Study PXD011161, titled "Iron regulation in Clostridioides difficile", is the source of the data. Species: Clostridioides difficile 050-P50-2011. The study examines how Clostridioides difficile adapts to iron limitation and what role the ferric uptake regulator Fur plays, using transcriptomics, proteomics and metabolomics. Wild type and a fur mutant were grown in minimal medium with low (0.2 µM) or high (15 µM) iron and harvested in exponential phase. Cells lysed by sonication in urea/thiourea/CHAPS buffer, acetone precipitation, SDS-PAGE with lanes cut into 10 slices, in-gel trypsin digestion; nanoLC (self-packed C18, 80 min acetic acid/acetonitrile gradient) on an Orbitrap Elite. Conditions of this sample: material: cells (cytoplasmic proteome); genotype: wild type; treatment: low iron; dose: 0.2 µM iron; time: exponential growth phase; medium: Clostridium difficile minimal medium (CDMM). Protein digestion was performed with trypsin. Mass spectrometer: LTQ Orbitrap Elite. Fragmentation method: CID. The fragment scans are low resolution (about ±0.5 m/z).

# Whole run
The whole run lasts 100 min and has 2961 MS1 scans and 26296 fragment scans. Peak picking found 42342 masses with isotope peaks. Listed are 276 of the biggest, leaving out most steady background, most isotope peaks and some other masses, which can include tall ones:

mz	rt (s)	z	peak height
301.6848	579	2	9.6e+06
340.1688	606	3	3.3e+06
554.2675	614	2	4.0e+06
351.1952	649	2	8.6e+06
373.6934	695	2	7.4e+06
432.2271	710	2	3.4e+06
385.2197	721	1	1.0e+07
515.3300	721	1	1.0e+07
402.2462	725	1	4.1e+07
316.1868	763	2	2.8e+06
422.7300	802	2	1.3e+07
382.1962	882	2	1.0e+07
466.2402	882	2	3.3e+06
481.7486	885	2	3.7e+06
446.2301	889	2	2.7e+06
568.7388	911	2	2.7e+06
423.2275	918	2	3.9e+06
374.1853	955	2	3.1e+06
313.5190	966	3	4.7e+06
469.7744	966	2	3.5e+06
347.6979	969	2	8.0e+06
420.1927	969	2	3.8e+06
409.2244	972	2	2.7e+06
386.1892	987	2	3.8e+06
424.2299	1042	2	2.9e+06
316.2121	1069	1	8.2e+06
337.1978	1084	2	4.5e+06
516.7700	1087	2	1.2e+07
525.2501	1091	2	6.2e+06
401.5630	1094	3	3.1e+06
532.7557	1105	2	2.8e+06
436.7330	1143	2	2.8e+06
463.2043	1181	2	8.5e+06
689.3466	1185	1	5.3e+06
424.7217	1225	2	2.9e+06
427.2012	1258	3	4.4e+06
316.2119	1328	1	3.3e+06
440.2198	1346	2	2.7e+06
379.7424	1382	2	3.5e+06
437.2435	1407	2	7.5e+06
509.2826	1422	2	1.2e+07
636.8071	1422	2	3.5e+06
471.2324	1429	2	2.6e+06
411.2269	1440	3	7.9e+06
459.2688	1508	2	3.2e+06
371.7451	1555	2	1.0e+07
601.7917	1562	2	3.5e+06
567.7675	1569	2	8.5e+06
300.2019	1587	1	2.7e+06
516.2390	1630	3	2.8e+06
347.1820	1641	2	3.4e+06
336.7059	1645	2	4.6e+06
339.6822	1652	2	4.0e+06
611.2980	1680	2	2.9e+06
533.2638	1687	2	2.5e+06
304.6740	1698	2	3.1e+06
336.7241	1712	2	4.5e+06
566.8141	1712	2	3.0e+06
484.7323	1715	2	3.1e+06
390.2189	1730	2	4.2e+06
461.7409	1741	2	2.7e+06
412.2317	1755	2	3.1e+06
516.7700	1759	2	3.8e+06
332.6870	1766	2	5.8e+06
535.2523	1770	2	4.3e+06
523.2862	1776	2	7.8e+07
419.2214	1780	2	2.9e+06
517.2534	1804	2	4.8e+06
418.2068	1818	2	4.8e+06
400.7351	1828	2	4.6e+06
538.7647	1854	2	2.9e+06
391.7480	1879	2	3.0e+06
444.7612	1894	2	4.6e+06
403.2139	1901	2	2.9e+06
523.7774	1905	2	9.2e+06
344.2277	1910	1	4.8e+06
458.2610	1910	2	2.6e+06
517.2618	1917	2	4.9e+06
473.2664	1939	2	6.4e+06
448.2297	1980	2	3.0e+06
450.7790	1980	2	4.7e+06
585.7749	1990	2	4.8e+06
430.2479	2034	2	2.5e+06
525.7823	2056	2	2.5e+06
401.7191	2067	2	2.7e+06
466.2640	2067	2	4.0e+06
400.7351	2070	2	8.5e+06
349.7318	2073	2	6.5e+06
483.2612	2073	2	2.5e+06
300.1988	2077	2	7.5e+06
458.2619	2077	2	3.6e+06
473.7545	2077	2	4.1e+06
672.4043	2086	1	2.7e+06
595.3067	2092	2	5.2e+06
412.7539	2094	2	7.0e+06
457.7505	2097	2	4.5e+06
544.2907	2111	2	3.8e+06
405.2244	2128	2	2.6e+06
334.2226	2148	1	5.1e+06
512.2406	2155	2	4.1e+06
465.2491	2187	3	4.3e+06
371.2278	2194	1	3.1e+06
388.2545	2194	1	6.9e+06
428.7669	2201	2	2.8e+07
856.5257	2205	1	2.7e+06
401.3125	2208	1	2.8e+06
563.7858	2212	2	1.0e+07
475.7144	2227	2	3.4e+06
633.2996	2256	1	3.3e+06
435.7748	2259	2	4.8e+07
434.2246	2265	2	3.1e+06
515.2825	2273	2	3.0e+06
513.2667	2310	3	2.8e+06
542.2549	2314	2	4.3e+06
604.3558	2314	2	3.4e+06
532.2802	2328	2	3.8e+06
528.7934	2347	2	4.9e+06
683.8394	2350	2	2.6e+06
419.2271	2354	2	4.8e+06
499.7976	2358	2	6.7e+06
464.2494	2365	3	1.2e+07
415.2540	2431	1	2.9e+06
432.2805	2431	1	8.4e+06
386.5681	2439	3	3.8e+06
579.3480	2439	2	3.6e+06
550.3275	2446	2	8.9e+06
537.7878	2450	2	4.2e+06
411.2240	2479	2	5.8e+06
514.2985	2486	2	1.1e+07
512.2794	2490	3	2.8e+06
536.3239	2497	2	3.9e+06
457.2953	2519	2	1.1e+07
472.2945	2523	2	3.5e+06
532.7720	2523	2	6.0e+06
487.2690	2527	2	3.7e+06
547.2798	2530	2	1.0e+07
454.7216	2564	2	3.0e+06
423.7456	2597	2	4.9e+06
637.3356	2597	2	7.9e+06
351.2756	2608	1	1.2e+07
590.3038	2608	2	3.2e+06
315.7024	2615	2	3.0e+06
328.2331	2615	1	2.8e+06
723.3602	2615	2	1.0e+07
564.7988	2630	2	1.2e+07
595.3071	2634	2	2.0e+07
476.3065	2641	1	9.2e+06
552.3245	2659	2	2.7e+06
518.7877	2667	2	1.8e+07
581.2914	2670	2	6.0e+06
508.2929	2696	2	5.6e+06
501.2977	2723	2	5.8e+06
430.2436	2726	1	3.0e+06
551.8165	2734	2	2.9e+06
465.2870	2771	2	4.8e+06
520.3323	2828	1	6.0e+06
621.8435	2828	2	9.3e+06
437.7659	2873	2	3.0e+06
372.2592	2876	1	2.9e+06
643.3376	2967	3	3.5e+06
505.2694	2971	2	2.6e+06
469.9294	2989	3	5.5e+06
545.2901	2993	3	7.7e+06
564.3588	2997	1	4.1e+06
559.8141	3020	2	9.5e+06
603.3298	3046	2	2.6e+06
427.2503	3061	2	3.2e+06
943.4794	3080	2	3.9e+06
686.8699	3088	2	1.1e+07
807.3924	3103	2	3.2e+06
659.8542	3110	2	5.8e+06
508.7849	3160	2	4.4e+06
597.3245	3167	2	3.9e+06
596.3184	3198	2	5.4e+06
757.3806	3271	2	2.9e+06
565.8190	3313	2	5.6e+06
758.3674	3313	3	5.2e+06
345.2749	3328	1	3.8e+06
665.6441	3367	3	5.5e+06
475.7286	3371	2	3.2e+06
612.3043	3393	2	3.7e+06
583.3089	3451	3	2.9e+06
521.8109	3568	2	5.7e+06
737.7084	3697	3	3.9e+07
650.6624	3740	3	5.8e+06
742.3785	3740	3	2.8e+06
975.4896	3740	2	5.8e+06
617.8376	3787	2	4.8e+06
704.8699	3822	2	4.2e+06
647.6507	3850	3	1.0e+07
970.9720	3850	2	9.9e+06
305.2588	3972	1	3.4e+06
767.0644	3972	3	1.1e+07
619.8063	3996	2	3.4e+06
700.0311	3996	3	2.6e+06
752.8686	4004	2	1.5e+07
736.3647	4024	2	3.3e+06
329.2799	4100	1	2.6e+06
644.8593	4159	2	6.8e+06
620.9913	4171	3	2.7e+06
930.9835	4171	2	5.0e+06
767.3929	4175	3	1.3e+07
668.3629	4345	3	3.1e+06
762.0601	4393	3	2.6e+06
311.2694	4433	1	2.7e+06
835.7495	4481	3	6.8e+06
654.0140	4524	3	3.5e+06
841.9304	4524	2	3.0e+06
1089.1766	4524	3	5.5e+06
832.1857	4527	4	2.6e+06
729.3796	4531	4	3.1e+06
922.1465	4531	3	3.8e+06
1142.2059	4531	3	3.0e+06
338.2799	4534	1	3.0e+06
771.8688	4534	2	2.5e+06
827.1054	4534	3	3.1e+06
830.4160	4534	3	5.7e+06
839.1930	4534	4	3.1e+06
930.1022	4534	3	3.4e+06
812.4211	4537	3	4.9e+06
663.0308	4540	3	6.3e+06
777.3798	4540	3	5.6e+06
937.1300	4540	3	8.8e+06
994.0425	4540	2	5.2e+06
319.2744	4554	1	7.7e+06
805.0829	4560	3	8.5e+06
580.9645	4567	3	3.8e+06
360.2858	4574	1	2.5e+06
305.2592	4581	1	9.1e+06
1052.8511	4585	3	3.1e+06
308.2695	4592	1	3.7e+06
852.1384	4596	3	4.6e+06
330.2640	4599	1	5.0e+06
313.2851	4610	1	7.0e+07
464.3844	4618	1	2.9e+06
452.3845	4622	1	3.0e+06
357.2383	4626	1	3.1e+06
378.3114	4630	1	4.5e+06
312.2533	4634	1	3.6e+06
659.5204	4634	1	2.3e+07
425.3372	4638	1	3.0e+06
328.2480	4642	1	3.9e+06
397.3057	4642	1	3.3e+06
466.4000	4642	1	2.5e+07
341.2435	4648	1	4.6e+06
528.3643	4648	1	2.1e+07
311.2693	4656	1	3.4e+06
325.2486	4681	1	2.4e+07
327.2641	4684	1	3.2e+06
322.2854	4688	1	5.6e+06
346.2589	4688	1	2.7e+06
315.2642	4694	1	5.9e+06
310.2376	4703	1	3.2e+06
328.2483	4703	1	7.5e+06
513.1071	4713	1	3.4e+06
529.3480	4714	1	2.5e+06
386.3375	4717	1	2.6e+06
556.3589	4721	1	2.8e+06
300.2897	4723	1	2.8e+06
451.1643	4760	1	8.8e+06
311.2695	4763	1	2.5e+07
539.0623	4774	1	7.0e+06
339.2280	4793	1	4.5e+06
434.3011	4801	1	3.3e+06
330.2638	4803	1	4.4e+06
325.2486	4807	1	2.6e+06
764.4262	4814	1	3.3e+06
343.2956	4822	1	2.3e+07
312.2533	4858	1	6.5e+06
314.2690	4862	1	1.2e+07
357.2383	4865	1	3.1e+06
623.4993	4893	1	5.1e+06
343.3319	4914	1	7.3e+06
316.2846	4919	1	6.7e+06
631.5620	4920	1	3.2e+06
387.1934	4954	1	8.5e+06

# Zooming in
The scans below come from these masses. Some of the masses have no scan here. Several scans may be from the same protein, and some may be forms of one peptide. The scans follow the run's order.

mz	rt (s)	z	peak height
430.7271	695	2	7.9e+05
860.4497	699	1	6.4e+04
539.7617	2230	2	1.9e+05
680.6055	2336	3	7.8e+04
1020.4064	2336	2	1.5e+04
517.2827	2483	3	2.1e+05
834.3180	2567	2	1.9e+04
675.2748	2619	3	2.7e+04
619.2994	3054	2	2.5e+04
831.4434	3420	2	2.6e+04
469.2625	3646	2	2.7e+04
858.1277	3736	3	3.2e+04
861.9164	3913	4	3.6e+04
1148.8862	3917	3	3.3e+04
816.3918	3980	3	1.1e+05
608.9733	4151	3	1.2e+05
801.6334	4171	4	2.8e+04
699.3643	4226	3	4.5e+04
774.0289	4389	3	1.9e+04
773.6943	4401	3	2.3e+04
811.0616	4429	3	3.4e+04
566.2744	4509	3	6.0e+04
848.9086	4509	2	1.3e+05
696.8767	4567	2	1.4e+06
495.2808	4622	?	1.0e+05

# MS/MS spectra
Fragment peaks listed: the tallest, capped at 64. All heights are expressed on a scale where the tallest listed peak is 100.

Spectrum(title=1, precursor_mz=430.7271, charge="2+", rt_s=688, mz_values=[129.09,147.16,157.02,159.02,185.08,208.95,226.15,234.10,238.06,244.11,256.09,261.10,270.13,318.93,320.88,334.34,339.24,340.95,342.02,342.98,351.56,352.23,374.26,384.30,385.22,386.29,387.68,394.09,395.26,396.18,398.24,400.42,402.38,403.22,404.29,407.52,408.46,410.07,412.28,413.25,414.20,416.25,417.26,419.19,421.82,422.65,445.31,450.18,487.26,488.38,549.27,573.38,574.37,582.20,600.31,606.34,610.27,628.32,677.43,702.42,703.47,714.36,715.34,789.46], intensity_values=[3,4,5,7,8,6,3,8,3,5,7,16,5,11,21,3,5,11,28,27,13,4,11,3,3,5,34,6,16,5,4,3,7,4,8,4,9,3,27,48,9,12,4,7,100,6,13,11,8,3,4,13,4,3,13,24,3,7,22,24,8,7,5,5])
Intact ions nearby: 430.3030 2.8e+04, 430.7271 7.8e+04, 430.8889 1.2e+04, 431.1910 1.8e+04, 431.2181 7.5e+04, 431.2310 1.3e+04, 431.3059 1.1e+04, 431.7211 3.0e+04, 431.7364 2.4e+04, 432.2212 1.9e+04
Call: ASEQALNK (99%)
From: Flagellar M-ring protein (fliF, Q18CY4)
Peak labels:
129.09: y1-H2O
147.16: y1
159.02: b2
261.10: y2
270.13: b3-H2O
374.26: y3
395.26: y7(2+)
398.24: b4-H2O
416.25: b4
417.26: b4+i
421.82: precursor-H2O(2+)
445.31: y4
487.26: b5
488.38: b5+i
573.38: y5
574.37: y5+i
600.31: b6
702.42: y6
703.47: y6+i
714.36: b7
789.46: y7

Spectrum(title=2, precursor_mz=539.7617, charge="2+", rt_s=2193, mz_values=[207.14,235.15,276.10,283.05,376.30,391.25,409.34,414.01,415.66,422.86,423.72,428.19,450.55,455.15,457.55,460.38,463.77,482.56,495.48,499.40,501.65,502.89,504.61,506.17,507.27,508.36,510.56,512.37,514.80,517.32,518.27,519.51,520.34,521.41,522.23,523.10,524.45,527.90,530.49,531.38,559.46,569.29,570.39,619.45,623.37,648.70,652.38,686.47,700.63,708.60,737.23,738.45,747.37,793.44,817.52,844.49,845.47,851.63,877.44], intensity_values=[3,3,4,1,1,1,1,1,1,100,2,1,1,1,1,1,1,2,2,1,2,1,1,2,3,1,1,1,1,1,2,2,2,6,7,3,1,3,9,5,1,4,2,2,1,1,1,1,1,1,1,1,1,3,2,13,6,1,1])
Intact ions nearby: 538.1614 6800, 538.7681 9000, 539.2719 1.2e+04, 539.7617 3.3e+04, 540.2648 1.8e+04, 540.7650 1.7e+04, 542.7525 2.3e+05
Call: SFPQVEDTR (99%)
From: Flagellar M-ring protein (fliF, Q18CY4)
Peak labels:
207.14: a2
235.15: b2
276.10: y2
422.86: y7(2+)
530.49: precursor-H2O(2+)
619.45: y5
844.49: y7
845.47: y7+i

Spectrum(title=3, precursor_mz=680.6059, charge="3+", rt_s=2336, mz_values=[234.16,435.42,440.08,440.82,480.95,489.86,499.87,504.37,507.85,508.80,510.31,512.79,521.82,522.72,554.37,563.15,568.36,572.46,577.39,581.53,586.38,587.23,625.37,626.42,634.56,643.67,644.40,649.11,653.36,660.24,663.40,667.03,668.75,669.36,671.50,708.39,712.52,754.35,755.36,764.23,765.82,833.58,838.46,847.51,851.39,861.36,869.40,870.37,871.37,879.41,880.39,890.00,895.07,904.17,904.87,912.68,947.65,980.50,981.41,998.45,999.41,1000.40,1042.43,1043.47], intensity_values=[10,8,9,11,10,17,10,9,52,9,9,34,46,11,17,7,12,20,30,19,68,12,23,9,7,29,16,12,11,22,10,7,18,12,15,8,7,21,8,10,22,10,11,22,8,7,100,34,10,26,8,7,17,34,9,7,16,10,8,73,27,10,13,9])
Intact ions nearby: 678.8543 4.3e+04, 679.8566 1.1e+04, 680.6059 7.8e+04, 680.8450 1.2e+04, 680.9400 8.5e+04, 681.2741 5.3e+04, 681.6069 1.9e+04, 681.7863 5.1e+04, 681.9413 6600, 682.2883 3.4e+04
Call: SEREDM(ox)DYEDEDYISK (99%)
From: Flagellar M-ring protein (fliF, Q18CY4)
Peak labels:
234.16: y2
435.42: y7(2+)
499.87: y8(2+)
510.31: y4
512.79: b8-H2O(2+)
521.82: b8(2+)
577.39: b9-H2O(2+)
581.53: y9(2+)
586.38: b9(2+)
625.37: y5
626.42: y5+i
643.67: b10(2+)
708.39: b11(2+)
712.52: y11(2+)
754.35: y6
755.36: y6+i
764.23: b6
765.82: b12(2+)
838.46: b13-H2O(2+)
847.51: b13(2+)
861.36: b7-H2O
869.40: y7
870.37: y7+i
879.41: b7
880.39: b7+i
904.17: b14(2+)
912.68: y14(2+)
947.65: b15(2+)
998.45: y8
999.41: y8+i
1042.43: b8
1043.47: b8+i

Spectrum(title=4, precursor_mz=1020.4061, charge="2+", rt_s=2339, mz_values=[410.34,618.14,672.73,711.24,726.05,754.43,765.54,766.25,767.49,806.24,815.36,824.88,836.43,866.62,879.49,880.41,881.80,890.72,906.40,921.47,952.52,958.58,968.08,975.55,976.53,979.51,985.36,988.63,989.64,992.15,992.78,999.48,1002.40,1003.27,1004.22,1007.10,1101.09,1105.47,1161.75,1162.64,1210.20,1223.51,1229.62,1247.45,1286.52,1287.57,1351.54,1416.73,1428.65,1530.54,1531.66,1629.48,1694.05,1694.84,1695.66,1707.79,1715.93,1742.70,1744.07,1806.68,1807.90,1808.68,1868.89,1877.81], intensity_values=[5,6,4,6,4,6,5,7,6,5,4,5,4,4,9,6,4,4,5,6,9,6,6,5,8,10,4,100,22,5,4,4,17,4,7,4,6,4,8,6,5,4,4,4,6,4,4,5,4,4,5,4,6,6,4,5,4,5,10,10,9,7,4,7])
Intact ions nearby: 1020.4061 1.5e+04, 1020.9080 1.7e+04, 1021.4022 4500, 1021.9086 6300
Call: SEREDM(ox)DYEDEDYISK (90%)
From: Flagellar M-ring protein (fliF, Q18CY4)
Peak labels:
754.43: y6
879.49: b7
880.41: b7+i
1161.75: y9
1162.64: y9+i
1286.52: b10
1287.57: b10+i
1530.54: b12
1806.68: b14

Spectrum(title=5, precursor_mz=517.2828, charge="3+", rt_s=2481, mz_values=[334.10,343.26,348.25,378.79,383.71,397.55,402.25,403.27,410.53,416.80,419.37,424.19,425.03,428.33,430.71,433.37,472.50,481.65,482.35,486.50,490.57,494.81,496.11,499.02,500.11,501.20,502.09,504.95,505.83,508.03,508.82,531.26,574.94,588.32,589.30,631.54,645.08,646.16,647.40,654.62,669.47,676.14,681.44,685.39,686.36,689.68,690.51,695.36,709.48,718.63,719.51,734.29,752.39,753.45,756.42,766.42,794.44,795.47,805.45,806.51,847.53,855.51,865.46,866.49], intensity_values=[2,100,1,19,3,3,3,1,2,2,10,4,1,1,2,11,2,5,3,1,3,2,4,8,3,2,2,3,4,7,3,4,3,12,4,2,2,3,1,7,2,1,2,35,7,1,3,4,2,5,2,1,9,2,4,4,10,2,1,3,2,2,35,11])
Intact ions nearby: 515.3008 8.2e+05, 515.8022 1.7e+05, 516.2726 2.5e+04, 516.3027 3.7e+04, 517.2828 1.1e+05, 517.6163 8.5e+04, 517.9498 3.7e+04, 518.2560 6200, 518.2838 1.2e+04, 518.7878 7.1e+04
Call: IETHTIVAPGELNR (99%)
From: Flagellar M-ring protein (fliF, Q18CY4)
Peak labels:
343.26: y6(2+)
378.79: y7(2+)
402.25: y3
419.37: y8-H2O(2+)
433.37: b8(2+)
531.26: y4
574.94: b11(2+)
588.32: y5
589.30: y5+i
631.54: b12(2+)
685.39: y6
686.36: y6+i
695.36: b6
756.42: y7
794.44: b7
795.47: b7+i
865.46: b8
866.49: b8+i

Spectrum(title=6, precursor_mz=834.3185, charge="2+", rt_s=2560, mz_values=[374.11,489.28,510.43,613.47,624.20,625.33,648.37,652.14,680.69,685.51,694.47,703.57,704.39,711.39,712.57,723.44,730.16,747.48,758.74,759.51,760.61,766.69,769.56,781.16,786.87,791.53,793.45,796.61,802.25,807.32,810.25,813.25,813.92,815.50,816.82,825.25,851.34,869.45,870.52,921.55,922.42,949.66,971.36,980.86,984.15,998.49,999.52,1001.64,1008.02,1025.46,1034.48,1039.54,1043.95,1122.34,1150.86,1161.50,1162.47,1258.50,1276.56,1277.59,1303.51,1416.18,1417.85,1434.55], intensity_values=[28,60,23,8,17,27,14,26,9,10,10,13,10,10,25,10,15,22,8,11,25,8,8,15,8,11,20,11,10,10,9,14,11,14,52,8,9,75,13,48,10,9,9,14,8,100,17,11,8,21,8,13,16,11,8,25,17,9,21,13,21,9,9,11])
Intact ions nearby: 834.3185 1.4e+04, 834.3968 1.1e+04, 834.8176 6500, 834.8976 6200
Against scan 3, this peptide measures about 372.17 Da lighter. Shared peaks include that scan's y4, y5, y7, y8 and y11(2+).
Call: EDM(ox)DYEDEDYISK (99%)
From: Flagellar M-ring protein (fliF, Q18CY4)
Peak labels:
374.11: b3-H2O
489.28: b4-H2O
510.43: y4
625.33: y5
652.14: b5-H2O
712.57: y11(2+)
825.25: precursor-H2O(2+)
869.45: y7
870.52: y7+i
998.49: y8
999.52: y8+i
1161.50: y9
1162.47: y9+i
1258.50: y10-H2O
1276.56: y10
1277.59: y10+i
1303.51: b10-H2O
1434.55: b11

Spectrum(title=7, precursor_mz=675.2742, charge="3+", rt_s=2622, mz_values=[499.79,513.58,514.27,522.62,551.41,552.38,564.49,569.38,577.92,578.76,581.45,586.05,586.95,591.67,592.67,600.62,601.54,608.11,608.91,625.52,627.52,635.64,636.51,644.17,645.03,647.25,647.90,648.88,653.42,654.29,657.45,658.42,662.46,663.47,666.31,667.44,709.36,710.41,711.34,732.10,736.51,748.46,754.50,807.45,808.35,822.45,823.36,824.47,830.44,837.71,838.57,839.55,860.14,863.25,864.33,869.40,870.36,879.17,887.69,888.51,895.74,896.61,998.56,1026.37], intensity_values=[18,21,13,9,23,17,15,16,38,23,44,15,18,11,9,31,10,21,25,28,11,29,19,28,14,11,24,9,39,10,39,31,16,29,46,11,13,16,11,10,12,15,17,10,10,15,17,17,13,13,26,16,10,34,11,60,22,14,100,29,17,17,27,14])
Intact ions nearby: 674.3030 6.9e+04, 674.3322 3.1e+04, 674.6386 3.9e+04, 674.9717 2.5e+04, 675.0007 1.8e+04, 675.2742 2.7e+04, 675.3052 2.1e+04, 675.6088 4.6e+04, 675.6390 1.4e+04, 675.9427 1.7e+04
Compared with scan 3, this peptide measures about 16.00 Da lighter. Shared peaks include that scan's y5, y6, y7, y8, y8(2+) and y9(2+). Shifted by that mass: scan 3's b6 to 748.46, b7 to 863.25, b8 to 1026.37.
Call: SEREDMDYEDEDYISK (99%)
From: Flagellar M-ring protein (fliF, Q18CY4)
Peak labels:
499.79: y8(2+)
581.45: y9(2+)
625.52: y5
748.46: b6
754.50: y6
863.25: b7
864.33: b7+i
869.40: y7
870.36: y7+i
998.56: y8
1026.37: b8

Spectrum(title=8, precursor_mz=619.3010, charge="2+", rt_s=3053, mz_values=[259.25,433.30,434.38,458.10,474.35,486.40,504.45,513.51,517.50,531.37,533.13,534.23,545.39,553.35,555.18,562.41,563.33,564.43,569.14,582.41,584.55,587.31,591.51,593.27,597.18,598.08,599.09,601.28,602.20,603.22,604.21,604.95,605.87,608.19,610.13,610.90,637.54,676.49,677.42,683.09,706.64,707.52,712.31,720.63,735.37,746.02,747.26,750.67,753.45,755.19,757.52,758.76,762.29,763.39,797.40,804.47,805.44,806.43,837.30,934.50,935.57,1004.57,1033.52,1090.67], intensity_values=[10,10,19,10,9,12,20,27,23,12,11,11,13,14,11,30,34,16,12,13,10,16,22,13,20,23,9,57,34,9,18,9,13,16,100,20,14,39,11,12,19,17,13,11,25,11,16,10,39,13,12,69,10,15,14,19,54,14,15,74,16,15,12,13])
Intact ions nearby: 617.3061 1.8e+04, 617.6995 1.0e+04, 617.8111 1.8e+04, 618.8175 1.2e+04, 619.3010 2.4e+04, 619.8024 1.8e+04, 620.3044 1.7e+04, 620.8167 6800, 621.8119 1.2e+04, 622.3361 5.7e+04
Call: FGVEEIEAESK (99%)
From: Protein GrpE (grpE, Q182F1)
Peak labels:
433.30: b4
434.38: y4
517.50: y9(2+)
562.41: b5
563.33: y5
564.43: y5+i
610.13: precursor-H2O(2+)
676.49: y6
677.42: y6+i
804.47: b7
805.44: y7
806.43: y7+i
934.50: y8
935.57: y8+i
1004.57: b9
1033.52: y9
1090.67: y10

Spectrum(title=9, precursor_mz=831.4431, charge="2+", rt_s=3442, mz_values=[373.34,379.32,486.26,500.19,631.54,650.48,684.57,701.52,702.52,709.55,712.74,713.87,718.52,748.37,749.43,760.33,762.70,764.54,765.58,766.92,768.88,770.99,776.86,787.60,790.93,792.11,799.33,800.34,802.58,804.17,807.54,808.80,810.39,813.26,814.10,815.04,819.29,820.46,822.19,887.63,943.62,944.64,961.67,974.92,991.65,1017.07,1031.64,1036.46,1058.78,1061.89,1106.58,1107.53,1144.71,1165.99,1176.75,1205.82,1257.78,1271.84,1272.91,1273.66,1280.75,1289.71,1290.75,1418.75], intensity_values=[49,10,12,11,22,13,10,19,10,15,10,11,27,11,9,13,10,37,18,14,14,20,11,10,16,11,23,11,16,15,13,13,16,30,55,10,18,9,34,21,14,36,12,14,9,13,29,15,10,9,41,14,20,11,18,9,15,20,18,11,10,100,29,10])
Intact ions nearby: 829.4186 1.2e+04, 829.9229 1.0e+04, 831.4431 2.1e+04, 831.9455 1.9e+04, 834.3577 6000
Call: SVM(ox)ALISGSVTNIPEK (99%)
From: Flagellar M-ring protein (fliF, Q18CY4)
Peak labels:
373.34: y3
631.54: b6
701.52: y6
702.52: y6+i
718.52: b7
822.19: precursor-H2O(2+)
887.63: y8
943.62: b10-H2O
944.64: y9
961.67: b10
1031.64: y10
1144.71: y11
1176.75: b12
1257.78: y12
1271.84: b13-H2O
1272.91: b13-H2O+i
1289.71: b13
1290.75: b13+i

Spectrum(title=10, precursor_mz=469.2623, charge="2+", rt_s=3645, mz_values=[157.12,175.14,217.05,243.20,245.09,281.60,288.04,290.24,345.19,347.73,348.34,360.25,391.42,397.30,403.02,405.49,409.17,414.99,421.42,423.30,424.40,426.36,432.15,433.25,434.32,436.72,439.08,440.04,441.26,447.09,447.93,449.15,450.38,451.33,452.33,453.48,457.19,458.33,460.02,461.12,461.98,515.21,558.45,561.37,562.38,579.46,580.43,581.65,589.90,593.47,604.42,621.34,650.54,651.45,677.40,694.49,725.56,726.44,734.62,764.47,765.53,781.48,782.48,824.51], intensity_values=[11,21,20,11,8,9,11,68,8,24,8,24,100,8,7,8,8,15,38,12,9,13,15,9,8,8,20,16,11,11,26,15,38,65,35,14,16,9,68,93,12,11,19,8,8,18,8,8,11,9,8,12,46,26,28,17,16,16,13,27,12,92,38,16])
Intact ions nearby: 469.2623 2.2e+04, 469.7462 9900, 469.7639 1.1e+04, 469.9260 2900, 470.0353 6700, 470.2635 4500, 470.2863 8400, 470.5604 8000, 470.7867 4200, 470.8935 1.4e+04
Call: GVMGYLLGK (95%)
From: Membrane protein (SAMEA1710456_00913, A0AAX3GX56)
Peak labels:
157.12: b2
288.04: b3
345.19: b4
391.42: y7(2+)
460.02: precursor-H2O(2+)
461.12: precursor-NH3(2+)
593.47: y5
621.34: b6
650.54: y6
651.45: y6+i
781.48: y7
782.48: y7+i

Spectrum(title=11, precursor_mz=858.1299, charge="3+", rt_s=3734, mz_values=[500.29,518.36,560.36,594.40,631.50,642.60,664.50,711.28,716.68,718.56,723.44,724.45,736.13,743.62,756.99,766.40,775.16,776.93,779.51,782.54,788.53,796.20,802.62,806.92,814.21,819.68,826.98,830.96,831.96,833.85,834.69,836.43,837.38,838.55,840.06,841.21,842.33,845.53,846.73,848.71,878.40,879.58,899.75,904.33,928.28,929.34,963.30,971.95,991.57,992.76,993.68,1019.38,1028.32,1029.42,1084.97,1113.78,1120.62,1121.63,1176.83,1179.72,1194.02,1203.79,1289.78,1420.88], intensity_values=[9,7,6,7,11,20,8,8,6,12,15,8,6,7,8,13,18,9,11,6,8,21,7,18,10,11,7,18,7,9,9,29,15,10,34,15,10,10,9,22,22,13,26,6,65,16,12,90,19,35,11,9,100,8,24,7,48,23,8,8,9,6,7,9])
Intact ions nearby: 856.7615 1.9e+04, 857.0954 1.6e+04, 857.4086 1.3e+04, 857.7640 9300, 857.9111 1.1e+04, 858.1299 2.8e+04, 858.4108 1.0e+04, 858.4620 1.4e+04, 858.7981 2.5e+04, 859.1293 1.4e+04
Call: SVM(ox)ALISGSVTNIPEKNVQVIDNK (99%)
From: Flagellar M-ring protein (fliF, Q18CY4)
Peak labels:
518.36: b5
723.44: y20(3+)
775.16: b8
796.20: y22(3+)
899.75: y16(2+)
928.28: y17(2+)
971.95: y18(2+)
992.76: b19(2+)
1028.32: y19(2+)
1084.97: y20(2+)
1120.62: y21(2+)
1194.02: y22(2+)
1289.78: b13

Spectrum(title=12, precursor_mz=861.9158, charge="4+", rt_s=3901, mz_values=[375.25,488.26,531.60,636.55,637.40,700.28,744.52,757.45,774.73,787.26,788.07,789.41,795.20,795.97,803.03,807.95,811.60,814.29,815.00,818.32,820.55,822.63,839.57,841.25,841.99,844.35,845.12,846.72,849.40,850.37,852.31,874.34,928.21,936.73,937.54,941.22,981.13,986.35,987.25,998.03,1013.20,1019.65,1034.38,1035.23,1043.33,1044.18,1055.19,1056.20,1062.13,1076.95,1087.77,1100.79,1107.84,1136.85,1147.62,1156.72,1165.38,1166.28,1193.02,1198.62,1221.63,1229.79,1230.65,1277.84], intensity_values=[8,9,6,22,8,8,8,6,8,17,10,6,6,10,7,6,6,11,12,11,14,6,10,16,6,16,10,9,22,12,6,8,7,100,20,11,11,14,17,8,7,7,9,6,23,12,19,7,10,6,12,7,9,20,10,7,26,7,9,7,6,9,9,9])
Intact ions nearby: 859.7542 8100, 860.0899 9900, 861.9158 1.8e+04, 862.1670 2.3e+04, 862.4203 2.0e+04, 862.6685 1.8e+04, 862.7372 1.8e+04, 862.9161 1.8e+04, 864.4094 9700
Call: M(ox)NLLSEGILEDENVDENNQPINSGISVDKNK (99%)
From: Flagellar M-ring protein (fliF, Q18CY4)
Peak labels:
375.25: b3
488.26: b4
636.55: y12(2+)
757.45: y14(2+)
814.29: y15(2+) or y22-H2O(3+)
874.34: b8
936.73: y17(2+)
986.35: y18(2+)
1043.33: y19(2+)
1062.13: y29(3+)
1087.77: b19(2+)
1107.84: y20(2+)
1165.38: y21(2+)
1193.02: b21(2+)
1229.79: y22(2+)

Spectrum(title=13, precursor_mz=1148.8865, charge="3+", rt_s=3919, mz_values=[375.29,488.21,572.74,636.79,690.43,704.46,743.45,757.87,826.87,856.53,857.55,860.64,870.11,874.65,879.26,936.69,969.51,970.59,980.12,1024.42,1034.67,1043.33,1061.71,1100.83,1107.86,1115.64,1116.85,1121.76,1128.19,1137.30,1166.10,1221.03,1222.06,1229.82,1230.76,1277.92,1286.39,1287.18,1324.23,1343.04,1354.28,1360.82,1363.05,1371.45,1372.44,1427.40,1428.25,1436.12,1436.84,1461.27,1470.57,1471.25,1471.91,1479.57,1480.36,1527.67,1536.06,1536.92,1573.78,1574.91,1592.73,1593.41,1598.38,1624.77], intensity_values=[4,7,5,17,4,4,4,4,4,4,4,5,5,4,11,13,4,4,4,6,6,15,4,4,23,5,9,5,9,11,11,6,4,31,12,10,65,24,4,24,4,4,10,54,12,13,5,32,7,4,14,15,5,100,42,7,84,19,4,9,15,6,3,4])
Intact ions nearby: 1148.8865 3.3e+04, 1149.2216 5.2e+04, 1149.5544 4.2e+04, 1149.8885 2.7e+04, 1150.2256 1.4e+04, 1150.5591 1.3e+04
Same neutral mass as scan 12, at another charge and at about the same time. Shared peaks include that scan's b3, b4, y12(2+), y17(2+), y19(2+), y20(2+) and y22(2+).
Call: M(ox)NLLSEGILEDENVDENNQPINSGISVDKNK (99%)
From: Flagellar M-ring protein (fliF, Q18CY4)
Peak labels:
375.29: b3
488.21: b4
636.79: y12(2+)
690.43: y6
704.46: b6
743.45: b7-H2O
856.53: b8-H2O
860.64: y8
870.11: y16-H2O(2+)
879.26: y16(2+)
936.69: y17(2+)
969.51: b9-H2O
970.59: b9-NH3
1043.33: y19(2+)
1061.71: y10
1107.86: y20(2+)
1229.82: y22(2+)
1286.39: y23(2+)
1343.04: y24(2+)
1360.82: b12
1371.45: y25(2+)
1436.12: y26(2+)
1471.25: b27(2+)
1479.57: y27(2+)
1536.06: y28(2+)
1573.78: b14
1592.73: b29(2+) or y29(2+)

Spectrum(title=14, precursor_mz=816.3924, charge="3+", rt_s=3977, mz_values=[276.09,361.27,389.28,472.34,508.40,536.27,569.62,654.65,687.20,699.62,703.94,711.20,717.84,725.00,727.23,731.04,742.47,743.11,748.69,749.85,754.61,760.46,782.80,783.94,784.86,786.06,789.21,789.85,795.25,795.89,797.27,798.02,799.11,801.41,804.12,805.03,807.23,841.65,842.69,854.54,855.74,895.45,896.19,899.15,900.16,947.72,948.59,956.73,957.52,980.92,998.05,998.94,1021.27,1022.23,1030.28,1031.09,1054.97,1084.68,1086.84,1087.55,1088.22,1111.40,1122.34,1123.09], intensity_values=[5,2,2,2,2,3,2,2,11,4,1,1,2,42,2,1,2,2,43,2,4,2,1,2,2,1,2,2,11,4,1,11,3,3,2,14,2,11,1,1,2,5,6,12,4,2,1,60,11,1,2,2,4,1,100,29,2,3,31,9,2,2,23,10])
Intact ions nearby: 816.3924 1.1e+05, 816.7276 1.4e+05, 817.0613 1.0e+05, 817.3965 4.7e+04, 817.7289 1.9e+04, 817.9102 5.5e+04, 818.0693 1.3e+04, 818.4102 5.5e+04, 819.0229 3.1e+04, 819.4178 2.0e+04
Call: GFALM(ox)DDSSSIGLTDEEFQIKK (99%)
From: Flagellar M-ring protein (fliF, Q18CY4)
Peak labels:
276.09: b3
536.27: b5
687.20: y18(3+)
725.00: y19(3+)
748.69: y20(3+)
754.61: y13(2+)
798.02: y14(2+)
841.65: y15(2+)
899.15: y16(2+)
956.73: y17(2+)
1030.28: y18(2+) or b19(2+)
1086.84: y19(2+) or b20(2+)
1122.34: y20(2+)

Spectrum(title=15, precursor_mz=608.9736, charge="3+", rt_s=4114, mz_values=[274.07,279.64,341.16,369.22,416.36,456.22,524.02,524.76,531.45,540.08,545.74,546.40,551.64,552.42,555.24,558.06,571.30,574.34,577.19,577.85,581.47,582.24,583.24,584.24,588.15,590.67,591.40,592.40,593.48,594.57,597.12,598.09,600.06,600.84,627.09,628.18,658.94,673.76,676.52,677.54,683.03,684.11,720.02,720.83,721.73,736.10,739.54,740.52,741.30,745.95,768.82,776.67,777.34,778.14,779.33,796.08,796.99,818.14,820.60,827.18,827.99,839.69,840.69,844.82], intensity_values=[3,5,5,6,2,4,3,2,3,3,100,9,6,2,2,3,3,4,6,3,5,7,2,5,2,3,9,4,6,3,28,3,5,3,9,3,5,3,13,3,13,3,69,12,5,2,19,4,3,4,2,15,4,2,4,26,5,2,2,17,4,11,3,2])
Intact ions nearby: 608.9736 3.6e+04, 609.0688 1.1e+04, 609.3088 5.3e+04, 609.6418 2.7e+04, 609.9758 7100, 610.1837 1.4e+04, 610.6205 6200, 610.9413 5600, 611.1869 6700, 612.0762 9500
Call: GDTLSVVSM(ox)VFDPEGKK (99%)
From: Flagellar M-ring protein (fliF, Q18CY4)
Peak labels:
274.07: b3
545.74: y15-H2O(3+)
627.09: y11(2+)
676.52: y12(2+)
683.03: b13(2+)
720.02: y13(2+)
776.67: y14(2+)
827.18: y15(2+)
839.69: b16(2+)

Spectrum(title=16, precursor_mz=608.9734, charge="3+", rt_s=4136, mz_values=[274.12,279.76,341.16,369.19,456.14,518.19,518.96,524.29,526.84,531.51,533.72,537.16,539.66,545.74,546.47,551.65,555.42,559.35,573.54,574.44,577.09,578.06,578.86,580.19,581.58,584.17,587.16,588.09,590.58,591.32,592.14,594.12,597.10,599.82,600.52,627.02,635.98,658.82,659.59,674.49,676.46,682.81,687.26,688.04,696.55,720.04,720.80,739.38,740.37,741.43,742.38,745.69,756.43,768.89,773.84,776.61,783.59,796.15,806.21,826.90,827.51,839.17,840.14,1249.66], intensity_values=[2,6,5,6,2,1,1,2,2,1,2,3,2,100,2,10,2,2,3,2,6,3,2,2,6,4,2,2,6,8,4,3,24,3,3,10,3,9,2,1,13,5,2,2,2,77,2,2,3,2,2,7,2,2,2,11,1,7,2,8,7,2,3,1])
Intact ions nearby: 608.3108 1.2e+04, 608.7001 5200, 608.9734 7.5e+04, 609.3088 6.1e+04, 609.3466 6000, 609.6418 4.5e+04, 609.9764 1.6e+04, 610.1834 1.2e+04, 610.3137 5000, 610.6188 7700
Same precursor as scan 15 and at about the same time. The peaks in common include scan 15's b13(2+), b16(2+), y11(2+), y12(2+), y13(2+), y14(2+) and y15(2+).
Call: GDTLSVVSM(ox)VFDPEGKK (99%)
From: Flagellar M-ring protein (fliF, Q18CY4)
Peak labels:
279.76: y5(2+)
369.19: b4-H2O
456.14: b5-H2O
533.72: y9(2+)
545.74: y15-H2O(3+)
551.65: y15(3+)
627.02: y11(2+)
676.46: y12(2+)
682.81: b13(2+)
720.04: y13(2+)
776.61: y14(2+)
826.90: y15(2+)
840.14: b16(2+)

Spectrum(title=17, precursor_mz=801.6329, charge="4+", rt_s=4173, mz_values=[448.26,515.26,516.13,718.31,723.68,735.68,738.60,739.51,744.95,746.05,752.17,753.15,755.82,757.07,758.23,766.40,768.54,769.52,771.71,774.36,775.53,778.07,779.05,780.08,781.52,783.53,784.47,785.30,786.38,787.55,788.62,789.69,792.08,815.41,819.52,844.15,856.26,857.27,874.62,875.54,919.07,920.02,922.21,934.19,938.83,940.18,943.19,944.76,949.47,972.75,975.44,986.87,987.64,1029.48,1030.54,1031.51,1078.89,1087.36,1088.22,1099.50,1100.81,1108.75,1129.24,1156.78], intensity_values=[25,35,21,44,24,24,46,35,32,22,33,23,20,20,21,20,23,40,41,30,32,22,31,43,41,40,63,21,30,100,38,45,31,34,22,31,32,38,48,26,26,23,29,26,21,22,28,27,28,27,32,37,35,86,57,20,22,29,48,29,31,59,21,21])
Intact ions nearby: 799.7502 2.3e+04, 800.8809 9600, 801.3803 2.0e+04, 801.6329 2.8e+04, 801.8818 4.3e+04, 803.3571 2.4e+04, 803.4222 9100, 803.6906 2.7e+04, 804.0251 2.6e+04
Call: M(ox)NLLSEGILEDENVDENNQPINSGISVDK as its M+1 isotope (85%)
From: Flagellar M-ring protein (fliF, Q18CY4)
Peak labels:
448.26: y4
758.23: y14(2+)
787.55: b14(2+)
815.41: y15(2+)
819.52: y8
874.62: b8
875.54: b8+i
922.21: y17(2+)
986.87: y18(2+)
1029.48: y10
1030.54: y10+i
1108.75: y20(2+)

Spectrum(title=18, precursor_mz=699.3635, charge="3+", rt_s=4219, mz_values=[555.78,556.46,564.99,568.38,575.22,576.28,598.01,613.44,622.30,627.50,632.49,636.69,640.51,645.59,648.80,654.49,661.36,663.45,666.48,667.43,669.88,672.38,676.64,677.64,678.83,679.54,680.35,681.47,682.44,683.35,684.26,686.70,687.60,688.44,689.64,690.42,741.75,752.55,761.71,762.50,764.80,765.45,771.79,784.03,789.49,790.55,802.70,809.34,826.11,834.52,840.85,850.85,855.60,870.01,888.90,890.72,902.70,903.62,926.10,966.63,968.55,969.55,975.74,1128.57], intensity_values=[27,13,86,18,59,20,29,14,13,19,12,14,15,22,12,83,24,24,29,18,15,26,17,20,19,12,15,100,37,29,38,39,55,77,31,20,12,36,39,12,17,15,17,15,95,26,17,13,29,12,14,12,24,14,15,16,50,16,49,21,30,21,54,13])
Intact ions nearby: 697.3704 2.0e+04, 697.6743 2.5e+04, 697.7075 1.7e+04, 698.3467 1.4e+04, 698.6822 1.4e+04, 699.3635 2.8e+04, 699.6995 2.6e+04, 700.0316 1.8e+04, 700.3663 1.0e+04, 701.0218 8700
Call: KDNPLLGDDPELTLEEAVK (99%)
From: Flagellar M-ring protein (fliF, Q18CY4)
Peak labels:
564.99: y10(2+)
568.38: b5
575.22: y5
576.28: y5+i
598.01: b11(2+)
622.30: y11(2+)
654.49: b12(2+)
663.45: b6-H2O
681.47: b6
682.44: b6+i
688.44: y6
752.55: b14-H2O(2+)
761.71: b14(2+)
789.49: y7
790.55: y7+i
826.11: b15(2+)
870.01: y16(2+)
890.72: b16(2+)
902.70: y8
903.62: y8+i
926.10: b17(2+)
968.55: b9
969.55: b9+i
975.74: b18(2+)
1128.57: y10

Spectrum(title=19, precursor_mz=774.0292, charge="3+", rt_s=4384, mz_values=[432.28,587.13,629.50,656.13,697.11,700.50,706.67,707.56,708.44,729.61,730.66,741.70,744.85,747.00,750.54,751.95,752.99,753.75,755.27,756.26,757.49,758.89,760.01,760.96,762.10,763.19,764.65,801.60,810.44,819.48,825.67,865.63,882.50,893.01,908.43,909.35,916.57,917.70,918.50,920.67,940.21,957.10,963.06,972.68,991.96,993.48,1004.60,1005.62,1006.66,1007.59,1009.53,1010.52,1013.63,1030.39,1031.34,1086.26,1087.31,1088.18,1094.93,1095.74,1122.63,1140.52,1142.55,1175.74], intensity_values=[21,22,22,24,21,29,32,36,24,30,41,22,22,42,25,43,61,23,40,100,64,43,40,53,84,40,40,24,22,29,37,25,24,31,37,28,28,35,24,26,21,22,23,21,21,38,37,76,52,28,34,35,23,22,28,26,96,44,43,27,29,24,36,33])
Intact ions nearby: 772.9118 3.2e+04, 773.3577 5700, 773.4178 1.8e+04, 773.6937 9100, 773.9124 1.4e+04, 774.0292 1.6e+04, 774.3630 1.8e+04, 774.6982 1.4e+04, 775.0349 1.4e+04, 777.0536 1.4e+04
Call: GFALM(ox)DDSSSIGLTDEEFQIK as its M+1 isotope (85%)
From: Flagellar M-ring protein (fliF, Q18CY4)
Peak labels:
656.13: b13(2+)
706.67: b14(2+)
819.48: b16-H2O(2+)
908.43: y7
940.21: b9
1009.53: y8
1013.63: y18-H2O(2+)
1030.39: b19(2+)
1087.31: b20(2+)
1122.63: y9
1140.52: b11

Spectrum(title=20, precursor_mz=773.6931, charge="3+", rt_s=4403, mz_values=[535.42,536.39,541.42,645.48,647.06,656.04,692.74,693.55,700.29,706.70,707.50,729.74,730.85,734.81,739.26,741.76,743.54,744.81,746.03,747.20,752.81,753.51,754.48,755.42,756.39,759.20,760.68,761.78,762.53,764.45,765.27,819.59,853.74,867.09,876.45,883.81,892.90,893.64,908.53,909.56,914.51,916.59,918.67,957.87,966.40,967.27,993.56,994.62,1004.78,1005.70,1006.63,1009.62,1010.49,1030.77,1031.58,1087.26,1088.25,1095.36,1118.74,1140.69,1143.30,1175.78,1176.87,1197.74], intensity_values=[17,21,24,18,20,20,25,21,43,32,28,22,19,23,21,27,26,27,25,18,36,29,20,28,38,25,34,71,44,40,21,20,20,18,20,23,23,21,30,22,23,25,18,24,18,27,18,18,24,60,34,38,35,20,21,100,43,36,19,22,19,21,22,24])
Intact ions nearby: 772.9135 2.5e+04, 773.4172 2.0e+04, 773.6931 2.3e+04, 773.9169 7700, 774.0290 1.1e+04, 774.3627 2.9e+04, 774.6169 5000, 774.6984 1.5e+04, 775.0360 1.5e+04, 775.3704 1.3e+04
Call: GFALM(ox)DDSSSIGLTDEEFQIK (90%)
From: Flagellar M-ring protein (fliF, Q18CY4)
Peak labels:
535.42: y4
536.39: b5
647.06: y11(2+) or b13-H2O(2+)
656.04: b13(2+)
706.70: b14(2+)
892.90: b17(2+) or y16(2+)
908.53: y7
909.56: y7+i
966.40: b18(2+) or y17(2+)
1009.62: y8
1030.77: b19(2+)
1087.26: b20(2+)

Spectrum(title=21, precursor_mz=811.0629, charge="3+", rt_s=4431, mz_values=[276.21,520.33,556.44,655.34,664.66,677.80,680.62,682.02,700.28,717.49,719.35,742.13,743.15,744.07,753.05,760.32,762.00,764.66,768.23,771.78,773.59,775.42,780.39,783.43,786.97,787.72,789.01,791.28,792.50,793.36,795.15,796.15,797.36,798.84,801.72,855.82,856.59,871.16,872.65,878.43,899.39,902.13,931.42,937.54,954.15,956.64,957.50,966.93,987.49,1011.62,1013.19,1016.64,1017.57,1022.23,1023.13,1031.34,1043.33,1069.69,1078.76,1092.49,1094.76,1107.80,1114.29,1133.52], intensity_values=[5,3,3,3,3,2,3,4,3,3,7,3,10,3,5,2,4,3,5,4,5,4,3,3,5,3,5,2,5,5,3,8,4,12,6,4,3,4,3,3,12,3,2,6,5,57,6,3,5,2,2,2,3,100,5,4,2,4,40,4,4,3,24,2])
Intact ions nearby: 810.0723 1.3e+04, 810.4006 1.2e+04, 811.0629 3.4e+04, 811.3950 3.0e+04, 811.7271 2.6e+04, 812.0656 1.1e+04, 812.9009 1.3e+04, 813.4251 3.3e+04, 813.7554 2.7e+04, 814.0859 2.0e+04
Against scan 14, this peptide measures about 15.99 Da lighter. Recurring here: that scan's b3, y16(2+) and y17(2+). Moved by the same mass, divided by the ion's charge: scan 14's b5 to 520.33, y20(2+) to 1114.29, y20(3+) to 743.15.
Call: GFALMDDSSSIGLTDEEFQIKK (90%)
From: Flagellar M-ring protein (fliF, Q18CY4)
Peak labels:
276.21: b3
520.33: b5
743.15: y20(3+)
792.50: y6
899.39: y16(2+)
956.64: y17(2+)
1022.23: y18(2+)
1078.76: y19(2+)
1114.29: y20(2+)

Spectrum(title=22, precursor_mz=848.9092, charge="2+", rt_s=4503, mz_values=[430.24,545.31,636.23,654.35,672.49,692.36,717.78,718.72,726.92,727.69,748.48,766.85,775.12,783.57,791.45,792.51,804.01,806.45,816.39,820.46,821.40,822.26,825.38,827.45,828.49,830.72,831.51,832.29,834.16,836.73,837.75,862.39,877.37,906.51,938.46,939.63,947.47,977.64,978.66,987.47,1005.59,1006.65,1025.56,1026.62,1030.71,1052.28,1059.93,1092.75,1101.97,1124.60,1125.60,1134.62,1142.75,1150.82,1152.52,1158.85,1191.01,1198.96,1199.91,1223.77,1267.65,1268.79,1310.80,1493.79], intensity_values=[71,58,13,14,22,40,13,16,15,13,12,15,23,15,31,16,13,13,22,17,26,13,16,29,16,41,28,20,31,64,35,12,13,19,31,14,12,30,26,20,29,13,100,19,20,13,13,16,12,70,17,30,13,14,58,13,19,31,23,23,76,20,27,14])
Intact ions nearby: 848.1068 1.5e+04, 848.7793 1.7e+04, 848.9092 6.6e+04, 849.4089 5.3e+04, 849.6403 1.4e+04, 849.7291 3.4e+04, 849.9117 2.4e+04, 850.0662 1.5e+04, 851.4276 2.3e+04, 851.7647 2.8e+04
Call: GDTLSVVSM(ox)VFDPEGK (99%)
From: Flagellar M-ring protein (fliF, Q18CY4)
Peak labels:
430.24: y4
545.31: y5
654.35: b7-H2O
672.49: b7
692.36: y6
791.45: y7
792.51: y7+i
820.46: y15(2+)
906.51: b9
938.46: y8
939.63: y8+i
987.47: b10-H2O
1005.59: b10
1006.65: b10+i
1025.56: y9
1026.62: y9+i
1124.60: y10
1125.60: y10+i
1134.62: b11-H2O
1152.52: b11
1223.77: y11
1267.65: b12
1268.79: b12+i
1310.80: y12
1493.79: b14

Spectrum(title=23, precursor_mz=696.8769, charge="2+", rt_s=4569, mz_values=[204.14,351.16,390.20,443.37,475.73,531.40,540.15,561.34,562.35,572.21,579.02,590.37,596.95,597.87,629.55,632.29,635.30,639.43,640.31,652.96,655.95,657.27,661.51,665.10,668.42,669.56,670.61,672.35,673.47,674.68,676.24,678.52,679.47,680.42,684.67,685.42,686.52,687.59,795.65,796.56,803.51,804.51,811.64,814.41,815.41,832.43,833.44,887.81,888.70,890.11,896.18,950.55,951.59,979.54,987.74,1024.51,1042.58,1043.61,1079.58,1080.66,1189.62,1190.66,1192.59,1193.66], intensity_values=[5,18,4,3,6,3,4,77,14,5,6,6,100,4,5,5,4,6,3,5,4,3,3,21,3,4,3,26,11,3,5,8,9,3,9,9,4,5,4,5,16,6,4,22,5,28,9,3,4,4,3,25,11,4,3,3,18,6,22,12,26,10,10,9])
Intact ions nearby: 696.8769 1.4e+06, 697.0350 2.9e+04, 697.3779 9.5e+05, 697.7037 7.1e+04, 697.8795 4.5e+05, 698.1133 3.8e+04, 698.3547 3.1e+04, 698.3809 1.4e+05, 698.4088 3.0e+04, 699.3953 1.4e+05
Call: SILEM(ox)LEPIFGK (99%)
From: Flagellar M-ring protein (fliF, Q18CY4)
Peak labels:
204.14: y2
351.16: y3
443.37: b4
475.73: y8(2+)
561.34: y5
572.21: b5-H2O
590.37: b5
596.95: y10(2+)
672.35: y6-H2O
673.47: y6-H2O+i
803.51: y7
814.41: b7-H2O
815.41: b7-H2O+i
832.43: b7
833.44: b7+i
950.55: y8
951.59: y8+i
1024.51: b9-H2O
1042.58: b9
1043.61: b9+i
1079.58: y9
1080.66: y9+i
1189.62: b10
1190.66: b10+i
1192.59: y10
1193.66: y10+i

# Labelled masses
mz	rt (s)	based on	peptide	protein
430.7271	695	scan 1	ASEQALNK	fliF
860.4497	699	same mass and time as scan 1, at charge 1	ASEQALNK	fliF
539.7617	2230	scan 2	SFPQVEDTR	fliF
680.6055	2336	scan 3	SEREDM(ox)DYEDEDYISK	fliF
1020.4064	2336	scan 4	SEREDM(ox)DYEDEDYISK	fliF
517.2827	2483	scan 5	IETHTIVAPGELNR	fliF
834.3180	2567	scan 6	EDM(ox)DYEDEDYISK	fliF
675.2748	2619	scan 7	SEREDMDYEDEDYISK	fliF
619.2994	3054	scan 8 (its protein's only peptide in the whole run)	FGVEEIEAESK	grpE (rests on one peptide)
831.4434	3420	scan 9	SVM(ox)ALISGSVTNIPEK	fliF
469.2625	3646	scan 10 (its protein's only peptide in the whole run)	GVMGYLLGK	Membrane protein (A0AAX3GX56) (rests on one peptide)
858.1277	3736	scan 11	SVM(ox)ALISGSVTNIPEKNVQVIDNK	fliF
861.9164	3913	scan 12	M(ox)NLLSEGILEDENVDENNQPINSGISVDKNK	fliF
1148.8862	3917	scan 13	M(ox)NLLSEGILEDENVDENNQPINSGISVDKNK	fliF
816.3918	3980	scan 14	GFALM(ox)DDSSSIGLTDEEFQIKK	fliF
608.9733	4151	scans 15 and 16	GDTLSVVSM(ox)VFDPEGKK	fliF
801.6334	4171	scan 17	M(ox)NLLSEGILEDENVDENNQPINSGISVDK as its M+1 isotope	fliF
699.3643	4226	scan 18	KDNPLLGDDPELTLEEAVK	fliF
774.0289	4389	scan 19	GFALM(ox)DDSSSIGLTDEEFQIK as its M+1 isotope	fliF
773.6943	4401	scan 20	GFALM(ox)DDSSSIGLTDEEFQIK	fliF
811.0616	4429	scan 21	GFALMDDSSSIGLTDEEFQIKK	fliF
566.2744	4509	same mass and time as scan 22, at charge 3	GDTLSVVSM(ox)VFDPEGK	fliF
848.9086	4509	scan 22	GDTLSVVSM(ox)VFDPEGK	fliF
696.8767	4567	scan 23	SILEM(ox)LEPIFGK	fliF
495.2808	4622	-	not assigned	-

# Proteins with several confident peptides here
- Scans 1, 2, 3, 4, 5, 6, 7, 9, 11, 12, 13, 14, 15, 16, 17, 18, 19, 20, 21, 22 and 23: 15 peptides of Flagellar M-ring protein (fliF, Q18CY4). These scans cover residues 111-132, 146-154, 193-255, 260-271, 350-363, 397-413, 456-471 and 478-496 of its 516 residues.